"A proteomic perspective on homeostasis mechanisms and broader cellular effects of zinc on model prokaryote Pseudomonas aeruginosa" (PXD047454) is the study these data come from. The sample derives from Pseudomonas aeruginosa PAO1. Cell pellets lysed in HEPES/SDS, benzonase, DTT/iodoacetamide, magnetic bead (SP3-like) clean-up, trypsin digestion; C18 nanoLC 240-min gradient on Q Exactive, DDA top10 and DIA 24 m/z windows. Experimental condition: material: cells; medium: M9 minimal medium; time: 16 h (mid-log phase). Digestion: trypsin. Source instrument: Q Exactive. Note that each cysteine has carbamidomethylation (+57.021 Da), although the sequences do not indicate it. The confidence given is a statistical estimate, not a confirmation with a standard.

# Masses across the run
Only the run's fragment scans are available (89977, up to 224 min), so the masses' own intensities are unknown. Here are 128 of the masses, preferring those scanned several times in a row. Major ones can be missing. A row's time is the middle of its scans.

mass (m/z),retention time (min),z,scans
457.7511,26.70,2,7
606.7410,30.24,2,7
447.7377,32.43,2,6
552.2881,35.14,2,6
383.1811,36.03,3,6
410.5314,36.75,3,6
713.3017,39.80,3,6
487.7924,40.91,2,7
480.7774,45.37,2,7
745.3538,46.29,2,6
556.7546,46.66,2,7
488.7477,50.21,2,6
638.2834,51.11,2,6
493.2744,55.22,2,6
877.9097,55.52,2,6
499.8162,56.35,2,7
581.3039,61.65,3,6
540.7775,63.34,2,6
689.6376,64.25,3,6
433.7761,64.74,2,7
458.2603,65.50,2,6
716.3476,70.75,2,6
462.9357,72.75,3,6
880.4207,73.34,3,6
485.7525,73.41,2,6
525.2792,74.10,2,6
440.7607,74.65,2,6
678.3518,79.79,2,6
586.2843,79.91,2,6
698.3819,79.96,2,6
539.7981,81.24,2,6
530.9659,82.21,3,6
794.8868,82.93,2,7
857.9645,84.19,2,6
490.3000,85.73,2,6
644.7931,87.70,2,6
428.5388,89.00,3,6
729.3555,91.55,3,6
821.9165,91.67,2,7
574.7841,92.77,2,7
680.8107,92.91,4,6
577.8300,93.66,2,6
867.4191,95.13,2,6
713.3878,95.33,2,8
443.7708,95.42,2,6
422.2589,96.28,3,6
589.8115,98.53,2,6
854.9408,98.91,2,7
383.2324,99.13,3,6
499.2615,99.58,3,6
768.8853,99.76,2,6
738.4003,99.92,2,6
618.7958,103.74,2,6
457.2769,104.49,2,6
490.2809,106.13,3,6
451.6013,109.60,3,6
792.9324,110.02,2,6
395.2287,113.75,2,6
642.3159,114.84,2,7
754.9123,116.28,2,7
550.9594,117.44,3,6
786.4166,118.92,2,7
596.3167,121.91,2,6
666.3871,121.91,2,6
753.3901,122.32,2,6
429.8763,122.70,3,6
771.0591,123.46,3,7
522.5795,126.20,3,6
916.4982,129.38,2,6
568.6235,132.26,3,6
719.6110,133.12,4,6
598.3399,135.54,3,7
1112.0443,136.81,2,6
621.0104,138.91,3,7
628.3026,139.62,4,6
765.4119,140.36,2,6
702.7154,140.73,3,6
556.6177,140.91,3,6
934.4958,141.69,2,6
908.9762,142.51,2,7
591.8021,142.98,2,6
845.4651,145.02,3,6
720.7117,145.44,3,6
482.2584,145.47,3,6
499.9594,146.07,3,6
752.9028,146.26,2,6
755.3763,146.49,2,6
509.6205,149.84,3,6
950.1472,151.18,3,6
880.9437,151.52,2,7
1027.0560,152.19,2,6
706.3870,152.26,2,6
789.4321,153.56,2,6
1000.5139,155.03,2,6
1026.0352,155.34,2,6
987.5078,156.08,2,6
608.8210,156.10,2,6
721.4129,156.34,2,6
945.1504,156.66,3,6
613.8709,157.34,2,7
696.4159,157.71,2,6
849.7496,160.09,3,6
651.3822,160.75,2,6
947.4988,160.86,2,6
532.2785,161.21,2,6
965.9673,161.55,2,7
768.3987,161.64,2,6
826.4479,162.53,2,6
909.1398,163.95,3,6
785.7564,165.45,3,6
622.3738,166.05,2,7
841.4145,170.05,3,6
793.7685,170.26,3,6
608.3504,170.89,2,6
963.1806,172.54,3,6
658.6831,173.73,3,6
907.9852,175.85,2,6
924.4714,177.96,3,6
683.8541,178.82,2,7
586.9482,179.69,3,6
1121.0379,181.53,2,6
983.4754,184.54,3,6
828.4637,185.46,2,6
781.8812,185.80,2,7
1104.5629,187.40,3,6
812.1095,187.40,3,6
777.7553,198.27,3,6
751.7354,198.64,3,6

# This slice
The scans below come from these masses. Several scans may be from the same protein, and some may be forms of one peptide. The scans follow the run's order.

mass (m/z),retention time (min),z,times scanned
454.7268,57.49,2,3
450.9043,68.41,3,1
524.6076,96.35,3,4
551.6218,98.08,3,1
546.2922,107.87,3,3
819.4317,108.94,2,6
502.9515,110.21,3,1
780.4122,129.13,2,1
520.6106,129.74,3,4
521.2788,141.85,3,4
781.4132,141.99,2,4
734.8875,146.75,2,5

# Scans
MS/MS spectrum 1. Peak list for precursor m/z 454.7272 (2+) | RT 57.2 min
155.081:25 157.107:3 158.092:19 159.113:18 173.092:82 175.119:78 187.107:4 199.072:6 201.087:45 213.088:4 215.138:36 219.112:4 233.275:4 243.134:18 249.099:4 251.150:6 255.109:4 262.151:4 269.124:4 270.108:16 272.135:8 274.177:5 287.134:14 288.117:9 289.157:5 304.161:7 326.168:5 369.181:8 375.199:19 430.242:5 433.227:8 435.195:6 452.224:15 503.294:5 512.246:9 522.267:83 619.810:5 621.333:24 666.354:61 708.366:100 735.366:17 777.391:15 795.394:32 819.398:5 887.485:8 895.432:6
ID: AESVFAER
Posterior probability: 99%
Source protein: Nicotinate phosphoribosyltransferase 1 (pncB1, Q9HUP4)
Peak assignments: 157.107 = y1-H2O | 158.092 = y1-NH3 | 159.113 = internal SV-CO | 173.092 = a2 | 175.119 = y1 | 187.107 = internal SV | 201.087 = b2 | 219.112 = internal FA | 270.108 = b3-H2O | 287.134 = y2-NH3 | 288.117 = b3 | 304.161 = y2 | 375.199 = y3 | 522.267 = y4 | 621.333 = y5 | 708.366 = y6 | 819.398 = y7-H2O

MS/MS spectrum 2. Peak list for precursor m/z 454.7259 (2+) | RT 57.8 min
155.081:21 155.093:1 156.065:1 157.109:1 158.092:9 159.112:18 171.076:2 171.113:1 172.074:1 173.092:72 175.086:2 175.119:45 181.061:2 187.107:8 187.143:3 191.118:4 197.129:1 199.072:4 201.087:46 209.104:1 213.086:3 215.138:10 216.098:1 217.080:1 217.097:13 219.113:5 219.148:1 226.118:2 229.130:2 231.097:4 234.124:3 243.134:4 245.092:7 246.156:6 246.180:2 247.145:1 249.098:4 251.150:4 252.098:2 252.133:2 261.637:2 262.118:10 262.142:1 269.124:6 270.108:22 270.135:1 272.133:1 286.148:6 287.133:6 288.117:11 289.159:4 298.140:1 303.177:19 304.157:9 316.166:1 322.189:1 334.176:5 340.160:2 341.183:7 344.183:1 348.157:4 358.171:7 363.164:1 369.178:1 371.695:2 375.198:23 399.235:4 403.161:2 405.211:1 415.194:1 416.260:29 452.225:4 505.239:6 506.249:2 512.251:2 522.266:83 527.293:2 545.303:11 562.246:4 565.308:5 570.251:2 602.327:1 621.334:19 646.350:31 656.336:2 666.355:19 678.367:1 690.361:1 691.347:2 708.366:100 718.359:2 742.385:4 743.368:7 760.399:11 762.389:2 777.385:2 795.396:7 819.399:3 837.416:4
Same precursor as scan 1. Shared peaks include scan 1's b2, b3, y1, y2, y3, y4, y5 and y6.
ID: AESVFAER
Posterior probability: 99%
Source protein: Nicotinate phosphoribosyltransferase 1 (pncB1, Q9HUP4)
Peak assignments: 157.109 = y1-H2O | 158.092 = y1-NH3 | 159.112 = internal SV-CO | 173.092 = a2 | 175.119 = y1 | 187.107 = internal SV | 191.118 = internal FA-CO | 199.072 = internal ES-H2O | 201.087 = b2 | 217.080 = internal ES | 219.113 = internal FA | 219.148 = internal VF-CO | 247.145 = internal VF | 261.637 = y4++ | 270.108 = b3-H2O | 286.148 = y2-H2O | 287.133 = y2-NH3 | 288.117 = b3 | 304.157 = y2 | 316.166 = internal SVF-H2O | 334.176 = internal SVF | 348.157 = internal FAE | 358.171 = y3-NH3 | 369.178 = b4-H2O | 375.198 = y3 | 405.211 = internal SVFA | 505.239 = y4-NH3 | 522.266 = y4 | 621.334 = y5 | 690.361 = y6-H2O | 708.366 = y6 | 819.399 = y7-H2O | 837.416 = y7
Likely also present: FNTELGAR, 2+, precursor 454.24. Ions: 246.156 = y2 | 262.118 = b2 | 303.177 = y3 | 363.164 = b3 | 416.260 = y4 | 545.303 = y5 | 646.350 = y6

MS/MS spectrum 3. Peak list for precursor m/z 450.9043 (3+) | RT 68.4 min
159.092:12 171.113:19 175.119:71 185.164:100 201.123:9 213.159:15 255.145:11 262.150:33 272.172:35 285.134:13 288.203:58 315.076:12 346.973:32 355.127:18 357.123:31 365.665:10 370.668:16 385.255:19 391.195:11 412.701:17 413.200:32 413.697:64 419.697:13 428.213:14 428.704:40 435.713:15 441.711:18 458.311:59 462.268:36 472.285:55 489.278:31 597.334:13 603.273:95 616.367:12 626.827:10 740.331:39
ID: VIAVLDHPDESR
Posterior probability: 99%
Source protein: Exo-alpha-sialidase (PA5136, Q9HU48)
Peak assignments: 175.119 = y1 | 185.164 = a2 | 213.159 = b2 | 262.150 = y2 | 370.668 = y6++ | 391.195 = y3 | 603.273 = y5 | 740.331 = y6

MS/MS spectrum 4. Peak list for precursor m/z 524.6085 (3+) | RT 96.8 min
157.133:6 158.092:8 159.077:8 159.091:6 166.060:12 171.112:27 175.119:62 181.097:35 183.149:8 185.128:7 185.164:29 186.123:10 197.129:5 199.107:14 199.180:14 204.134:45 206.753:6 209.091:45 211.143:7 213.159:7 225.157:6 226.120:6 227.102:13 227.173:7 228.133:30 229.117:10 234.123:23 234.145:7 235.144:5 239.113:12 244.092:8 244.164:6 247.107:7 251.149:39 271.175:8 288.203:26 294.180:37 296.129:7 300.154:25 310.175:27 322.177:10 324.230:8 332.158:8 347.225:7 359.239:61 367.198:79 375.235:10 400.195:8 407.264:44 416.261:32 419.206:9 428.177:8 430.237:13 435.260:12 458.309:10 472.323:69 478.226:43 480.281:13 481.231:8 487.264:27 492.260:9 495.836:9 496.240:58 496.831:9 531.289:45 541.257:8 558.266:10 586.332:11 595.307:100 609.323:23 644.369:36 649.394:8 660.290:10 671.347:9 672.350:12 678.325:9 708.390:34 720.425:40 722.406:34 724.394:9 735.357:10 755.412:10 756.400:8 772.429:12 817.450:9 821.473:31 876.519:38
ID: YVHTGIEDGQLAIR
Posterior probability: 85%
Also possible: something else, probability 15%
Source protein: Nicotinate phosphoribosyltransferase 1 (pncB1, Q9HUP4)
Peak assignments: 158.092 = y1-NH3 | 175.119 = y1 | 235.144 = a2 | 271.175 = y2-NH3 | 288.203 = y2 | 359.239 = y3 | 400.195 = b3 | 472.323 = y4 | 558.266 = b5 | 671.347 = b6 | 772.429 = y7
Likely also present: EPLLVEYGK, 2+, precursor 524.29. Ions: 204.134 = y2 | 227.102 = b2 | 367.198 = y3 | 496.240 = y4 | 595.307 = y5 | 708.390 = y6 | 821.473 = y7

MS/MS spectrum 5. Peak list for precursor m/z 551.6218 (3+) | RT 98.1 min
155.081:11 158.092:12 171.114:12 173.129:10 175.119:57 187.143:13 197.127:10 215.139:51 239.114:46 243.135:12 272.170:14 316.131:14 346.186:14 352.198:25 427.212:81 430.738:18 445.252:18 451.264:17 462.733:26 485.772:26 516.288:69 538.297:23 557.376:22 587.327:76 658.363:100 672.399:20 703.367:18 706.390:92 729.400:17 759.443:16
ID: THLVSPAM[Oxidation]AAAAAVNGR
Posterior probability: 99%
Source protein: 3-isopropylmalate dehydratase large subunit (leuC, Q9HZA3)
Peak assignments: 158.092 = y1-NH3 | 171.114 = internal AV | 175.119 = y1 | 239.114 = b2 | 316.131 = internal PAM[Oxidation] | 346.186 = y3 | 352.198 = b3 | 427.212 = b8++ | 445.252 = y4 | 451.264 = b4 | 462.733 = b9++ | 516.288 = y5 | 538.297 = b5 | 587.327 = y6 | 658.363 = y7 | 706.390 = b7 | 729.400 = y8

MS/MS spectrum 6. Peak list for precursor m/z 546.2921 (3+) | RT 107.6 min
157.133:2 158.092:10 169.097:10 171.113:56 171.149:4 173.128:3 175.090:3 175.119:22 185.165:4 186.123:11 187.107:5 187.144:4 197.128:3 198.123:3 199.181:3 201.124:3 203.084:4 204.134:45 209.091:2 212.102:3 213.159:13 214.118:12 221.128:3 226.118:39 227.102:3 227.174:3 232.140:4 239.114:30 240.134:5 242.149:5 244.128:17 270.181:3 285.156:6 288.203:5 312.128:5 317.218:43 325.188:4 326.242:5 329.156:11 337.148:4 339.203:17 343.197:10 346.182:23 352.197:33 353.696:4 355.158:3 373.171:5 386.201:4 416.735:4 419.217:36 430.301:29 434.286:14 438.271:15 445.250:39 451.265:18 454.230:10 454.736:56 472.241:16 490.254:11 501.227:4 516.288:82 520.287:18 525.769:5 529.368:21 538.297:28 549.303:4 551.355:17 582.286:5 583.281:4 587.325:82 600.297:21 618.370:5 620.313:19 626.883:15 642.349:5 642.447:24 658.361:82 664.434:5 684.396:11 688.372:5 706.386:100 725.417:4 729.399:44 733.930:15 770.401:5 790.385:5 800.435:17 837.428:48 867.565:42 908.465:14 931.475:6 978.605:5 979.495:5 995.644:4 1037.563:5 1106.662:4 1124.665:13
Against scan 5, the neutral mass is about 15.99 Da lighter. Recurring here: scan 5's b7, y1, y3, y4, y5, y6, y7 and y8. Moved by the same mass, divided by the ion's charge: that scan's b8++ to 419.217, b9++ to 454.736.
ID: THLVSPAMAAAAAVNGR
Posterior probability: 99%
Source protein: 3-isopropylmalate dehydratase large subunit (leuC, Q9HZA3)
Peak assignments: 158.092 = y1-NH3 | 169.097 = internal PA | 175.090 = internal AM-CO | 175.119 = y1 | 185.165 = internal LV-CO | 186.123 = internal VN-CO | 187.107 = internal VS | 203.084 = internal AM | 213.159 = internal LV | 214.118 = internal VN | 232.140 = y2 | 239.114 = b2 | 242.149 = internal AAV | 285.156 = internal AVN | 329.156 = y3-NH3 | 346.182 = y3 | 352.197 = b3 | 353.696 = b7++ | 419.217 = b8++ | 445.250 = y4 | 451.265 = b4 | 454.736 = b9++ | 490.254 = b10++ | 516.288 = y5 | 520.287 = b5-H2O | 525.769 = b11++ | 538.297 = b5 | 587.325 = y6 | 658.361 = y7 | 688.372 = b7-H2O | 706.386 = b7 | 729.399 = y8 | 800.435 = y9 | 837.428 = b8 | 908.465 = b9 | 931.475 = y10 | 979.495 = b10
Likely also present: AVVDKEQPQLVILGK, 3+, precursor 546.33. Ions: 171.113 = b2 | 204.134 = y2 | 270.181 = b3 | 317.218 = y3 | 430.301 = y4 | 529.368 = y5 | 642.349 = b6 | 770.401 = b7 | 867.565 = y8 | 1124.665 = y10

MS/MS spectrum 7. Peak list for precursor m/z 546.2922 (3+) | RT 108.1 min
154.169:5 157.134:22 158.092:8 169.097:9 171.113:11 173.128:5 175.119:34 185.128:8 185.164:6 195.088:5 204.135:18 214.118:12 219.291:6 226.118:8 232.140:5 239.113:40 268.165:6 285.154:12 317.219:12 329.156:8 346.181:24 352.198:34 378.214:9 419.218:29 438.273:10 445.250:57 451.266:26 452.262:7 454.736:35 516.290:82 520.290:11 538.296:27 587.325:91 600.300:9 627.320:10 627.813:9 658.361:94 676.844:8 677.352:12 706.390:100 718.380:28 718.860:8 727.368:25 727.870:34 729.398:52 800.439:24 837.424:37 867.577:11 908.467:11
The same precursor as scan 6. Shared peaks include that scan's y2, y3, y4, y5, y6, y7, y8 and y9.
ID: THLVSPAMAAAAAVNGR
Posterior probability: 99%
Source protein: 3-isopropylmalate dehydratase large subunit (leuC, Q9HZA3)
Peak assignments: 158.092 = y1-NH3 | 169.097 = internal PA | 171.113 = internal AV | 175.119 = y1 | 214.118 = internal VN | 232.140 = y2 | 239.113 = b2 | 285.154 = internal AVN | 329.156 = y3-NH3 | 346.181 = y3 | 352.198 = b3 | 419.218 = b8++ | 445.250 = y4 | 451.266 = b4 | 454.736 = b9++ | 516.290 = y5 | 520.290 = b5-H2O | 538.296 = b5 | 587.325 = y6 | 658.361 = y7 | 706.390 = b7 | 729.398 = y8 | 800.439 = y9 | 837.424 = b8 | 908.467 = b9

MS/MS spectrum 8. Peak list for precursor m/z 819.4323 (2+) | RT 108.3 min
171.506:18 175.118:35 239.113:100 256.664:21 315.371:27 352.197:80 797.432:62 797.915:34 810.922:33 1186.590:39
ID: THLVSPAMAAAAAVNGR via the M+1 peak
Posterior probability: 85%
Also possible: something else, probability 15%
Source protein: 3-isopropylmalate dehydratase large subunit (leuC, Q9HZA3)
Peak assignments: 175.118 = y1 | 239.113 = b2 | 352.197 = b3 | 1186.590 = y13

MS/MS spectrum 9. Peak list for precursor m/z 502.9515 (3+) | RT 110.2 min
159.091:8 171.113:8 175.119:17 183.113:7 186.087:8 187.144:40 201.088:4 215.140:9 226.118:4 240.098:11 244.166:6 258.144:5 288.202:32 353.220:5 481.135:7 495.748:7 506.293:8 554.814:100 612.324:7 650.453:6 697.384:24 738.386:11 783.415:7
ID: LGLDPQALAAERPR
Posterior probability: 90%
Source protein: Probable cation-transporting P-type ATPase (PA1429, Q9I3R5)
Peak assignments: 171.113 = b2 | 175.119 = y1 | 201.088 = internal AE | 226.118 = internal PQ | 506.293 = y9++ | 554.814 = y10++ | 612.324 = y11++ | 697.384 = y13++

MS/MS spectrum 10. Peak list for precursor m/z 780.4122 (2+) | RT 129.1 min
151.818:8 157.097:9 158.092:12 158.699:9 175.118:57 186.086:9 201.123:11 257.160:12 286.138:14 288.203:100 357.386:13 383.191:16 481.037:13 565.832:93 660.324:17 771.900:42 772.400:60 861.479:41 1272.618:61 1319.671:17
ID: NAEDLRPYLAEIR
Posterior probability: 90%
Source protein: Nicotinate phosphoribosyltransferase 1 (pncB1, Q9HUP4)
Peak assignments: 158.092 = a2 | 175.118 = y1 | 186.086 = b2 | 288.203 = y2 | 565.832 = y9++ | 771.900 = parent-NH3++ | 772.400 = parent-NH3++ isotope | 861.479 = y7 | 1272.618 = b11

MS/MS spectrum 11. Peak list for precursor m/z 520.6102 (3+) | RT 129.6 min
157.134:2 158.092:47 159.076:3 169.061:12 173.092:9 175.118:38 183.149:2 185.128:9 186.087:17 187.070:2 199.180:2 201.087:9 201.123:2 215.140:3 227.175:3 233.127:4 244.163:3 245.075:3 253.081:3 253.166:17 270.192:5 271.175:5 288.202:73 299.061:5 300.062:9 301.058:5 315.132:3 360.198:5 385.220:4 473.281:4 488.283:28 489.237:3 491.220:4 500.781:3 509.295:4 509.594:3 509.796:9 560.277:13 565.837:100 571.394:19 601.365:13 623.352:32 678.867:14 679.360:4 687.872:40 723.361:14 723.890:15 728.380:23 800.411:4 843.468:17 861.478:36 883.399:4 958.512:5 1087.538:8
The same neutral mass as scan 10, in a different charge state and at about the same time. The peaks in common include scan 10's b2, y1, y2, y7 and y9++.
ID: NAEDLRPYLAEIR
Posterior probability: 99%
Source protein: Nicotinate phosphoribosyltransferase 1 (pncB1, Q9HUP4)
Peak assignments: 157.134 = internal LA-CO | 158.092 = a2 | 169.061 = b2-NH3 | 173.092 = internal AE-CO | 175.118 = y1 | 185.128 = internal LA | 186.087 = b2 | 201.087 = internal AE | 245.075 = internal ED | 270.192 = y2-H2O | 271.175 = y2-NH3 | 288.202 = y2 | 315.132 = b3 | 385.220 = internal DLR | 488.283 = y4 | 500.781 = y8-NH3++ | 509.295 = y8++ | 565.837 = y9++ | 601.365 = y5 | 623.352 = y10++ | 678.867 = y11-H2O++ | 679.360 = y11-NH3++ | 687.872 = y11++ | 843.468 = y7-H2O | 861.478 = y7

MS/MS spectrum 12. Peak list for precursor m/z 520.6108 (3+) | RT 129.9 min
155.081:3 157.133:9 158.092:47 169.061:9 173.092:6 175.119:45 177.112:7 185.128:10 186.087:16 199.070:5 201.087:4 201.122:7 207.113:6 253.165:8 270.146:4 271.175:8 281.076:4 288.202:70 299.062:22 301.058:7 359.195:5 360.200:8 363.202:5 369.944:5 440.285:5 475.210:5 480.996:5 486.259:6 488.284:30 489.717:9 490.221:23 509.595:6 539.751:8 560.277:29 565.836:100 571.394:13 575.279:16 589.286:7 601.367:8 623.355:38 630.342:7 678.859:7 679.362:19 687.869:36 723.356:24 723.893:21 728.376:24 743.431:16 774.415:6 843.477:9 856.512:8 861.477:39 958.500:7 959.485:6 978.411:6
The same neutral mass as scan 10, at another charge. Shared peaks include that scan's b2, y1, y2, y7 and y9++.
ID: NAEDLRPYLAEIR
Posterior probability: 99%
Source protein: Nicotinate phosphoribosyltransferase 1 (pncB1, Q9HUP4)
Peak assignments: 157.133 = internal LA-CO | 158.092 = a2 | 169.061 = b2-NH3 | 173.092 = internal AE-CO | 175.119 = y1 | 185.128 = internal LA | 186.087 = b2 | 201.087 = internal AE | 271.175 = y2-NH3 | 288.202 = y2 | 488.284 = y4 | 565.836 = y9++ | 601.367 = y5 | 623.355 = y10++ | 678.859 = y11-H2O++ | 679.362 = y11-NH3++ | 687.869 = y11++ | 843.477 = y7-H2O | 861.477 = y7

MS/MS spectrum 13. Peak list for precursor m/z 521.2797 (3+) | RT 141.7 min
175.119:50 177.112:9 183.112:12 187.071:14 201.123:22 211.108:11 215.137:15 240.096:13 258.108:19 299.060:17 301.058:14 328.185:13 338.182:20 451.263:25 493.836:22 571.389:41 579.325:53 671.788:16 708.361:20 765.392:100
ID: EVVLEQVGEQLYR
Posterior probability: 99%
Source protein: Nicotinate phosphoribosyltransferase 1 (pncB1, Q9HUP4)
Peak assignments: 175.119 = y1 | 187.071 = internal GE | 201.123 = a2 | 211.108 = b2-H2O | 240.096 = internal EQ-H2O | 258.108 = internal EQ | 328.185 = b3 | 338.182 = y2 | 451.263 = y3 | 579.325 = y4 | 708.361 = y5 | 765.392 = y6

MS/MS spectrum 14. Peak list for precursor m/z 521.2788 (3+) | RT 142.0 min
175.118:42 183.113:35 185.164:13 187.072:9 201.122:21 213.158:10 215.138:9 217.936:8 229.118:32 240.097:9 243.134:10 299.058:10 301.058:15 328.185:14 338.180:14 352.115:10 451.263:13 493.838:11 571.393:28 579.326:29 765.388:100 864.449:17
Same precursor as scan 13 and at about the same time. The peaks in common include scan 13's b3, y1, y2, y3, y4 and y6.
ID: EVVLEQVGEQLYR
Posterior probability: 99%
Source protein: Nicotinate phosphoribosyltransferase 1 (pncB1, Q9HUP4)
Peak assignments: 175.118 = y1 | 185.164 = internal VL-CO | 187.072 = internal GE | 201.122 = a2 | 213.158 = internal VL | 215.138 = internal LE-CO | 229.118 = b2 | 243.134 = internal LE | 328.185 = b3 | 338.180 = y2 | 451.263 = y3 | 579.326 = y4 | 765.388 = y6 | 864.449 = y7

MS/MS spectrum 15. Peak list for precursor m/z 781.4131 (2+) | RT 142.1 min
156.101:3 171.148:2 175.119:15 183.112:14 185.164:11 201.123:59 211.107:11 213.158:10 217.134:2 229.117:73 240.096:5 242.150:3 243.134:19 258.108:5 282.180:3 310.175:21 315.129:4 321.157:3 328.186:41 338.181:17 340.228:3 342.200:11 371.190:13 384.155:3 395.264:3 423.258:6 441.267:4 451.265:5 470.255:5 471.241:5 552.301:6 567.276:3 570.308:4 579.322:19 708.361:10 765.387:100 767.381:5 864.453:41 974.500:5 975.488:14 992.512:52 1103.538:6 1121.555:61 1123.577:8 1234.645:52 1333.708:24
Same neutral mass as scan 14, at another charge and at about the same time. The peaks in common include scan 14's b2, b3, y1, y2, y3, y4, y6 and y7.
ID: EVVLEQVGEQLYR
Posterior probability: 99%
Source protein: Nicotinate phosphoribosyltransferase 1 (pncB1, Q9HUP4)
Peak assignments: 175.119 = y1 | 185.164 = internal VL-CO | 201.123 = a2 | 211.107 = b2-H2O | 213.158 = internal VL | 229.117 = b2 | 240.096 = internal EQ-H2O | 242.150 = internal QL | 243.134 = internal LE | 258.108 = internal EQ | 310.175 = b3-H2O | 315.129 = internal GEQ | 321.157 = y2-NH3 | 328.186 = b3 | 338.181 = y2 | 342.200 = internal VLE | 371.190 = internal LEQ | 423.258 = b4-H2O | 441.267 = b4 | 451.265 = y3 | 552.301 = b5-H2O | 570.308 = b5 | 579.322 = y4 | 708.361 = y5 | 765.387 = y6 | 864.453 = y7 | 974.500 = y8-H2O | 975.488 = y8-NH3 | 992.512 = y8 | 1103.538 = y9-H2O | 1121.555 = y9 | 1234.645 = y10 | 1333.708 = y11

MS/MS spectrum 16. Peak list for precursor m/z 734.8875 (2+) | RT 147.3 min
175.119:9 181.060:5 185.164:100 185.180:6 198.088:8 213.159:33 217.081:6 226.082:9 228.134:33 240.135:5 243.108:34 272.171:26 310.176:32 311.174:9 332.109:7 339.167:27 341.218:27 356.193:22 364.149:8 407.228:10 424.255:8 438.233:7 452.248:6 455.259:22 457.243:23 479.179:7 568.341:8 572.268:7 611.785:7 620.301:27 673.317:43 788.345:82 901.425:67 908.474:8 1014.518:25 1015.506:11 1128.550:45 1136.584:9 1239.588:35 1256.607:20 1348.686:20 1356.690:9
ID: IVQNLLDTDFYK
Posterior probability: 99%
Source protein: Nicotinate phosphoribosyltransferase 1 (pncB1, Q9HUP4) (or a close relative)
Peak assignments: 185.164 = a2 | 213.159 = b2 | 217.081 = internal DT | 228.134 = internal VQ | 243.108 = internal QN | 310.176 = y2 | 332.109 = internal DTD | 341.218 = b3 | 356.193 = internal QNL | 364.149 = internal TDF | 438.233 = b4-NH3 | 455.259 = b4 | 457.243 = y3 | 479.179 = internal DTDF | 568.341 = b5 | 572.268 = y4 | 620.301 = y10-NH3++ | 673.317 = y5 | 788.345 = y6 | 901.425 = y7 | 1014.518 = y8 | 1128.550 = y9 | 1239.588 = y10-NH3 | 1256.607 = y10

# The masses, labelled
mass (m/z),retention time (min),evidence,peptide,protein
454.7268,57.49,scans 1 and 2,AESVFAER,pncB1
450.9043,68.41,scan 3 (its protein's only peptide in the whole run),VIAVLDHPDESR,Exo-alpha-sialidase (Q9HU48) (rests on one peptide)
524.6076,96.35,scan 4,YVHTGIEDGQLAIR,pncB1
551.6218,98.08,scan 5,THLVSPAM[Oxidation]AAAAAVNGR,leuC
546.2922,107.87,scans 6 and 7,THLVSPAMAAAAAVNGR,leuC
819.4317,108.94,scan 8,THLVSPAMAAAAAVNGR via the M+1 peak,leuC
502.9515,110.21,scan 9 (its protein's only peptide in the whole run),LGLDPQALAAERPR,Probable cation-transporting P-type ATPase (Q9I3R5) (rests on one peptide)
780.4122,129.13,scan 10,NAEDLRPYLAEIR,pncB1
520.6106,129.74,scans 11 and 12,NAEDLRPYLAEIR,pncB1
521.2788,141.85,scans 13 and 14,EVVLEQVGEQLYR,pncB1
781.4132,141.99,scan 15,EVVLEQVGEQLYR,pncB1
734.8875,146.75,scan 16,IVQNLLDTDFYK,pncB1 (or a close relative)

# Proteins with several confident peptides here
- Scans 1, 2, 4, 10, 11, 12, 13, 14, 15 and 16: 5 peptides of Nicotinate phosphoribosyltransferase 1 (pncB1, Q9HUP4). These scans cover residues 2-21, 45-57, 99-112 and 142-154 of its 399 residues. 1 of the peptides could also come from a close relative.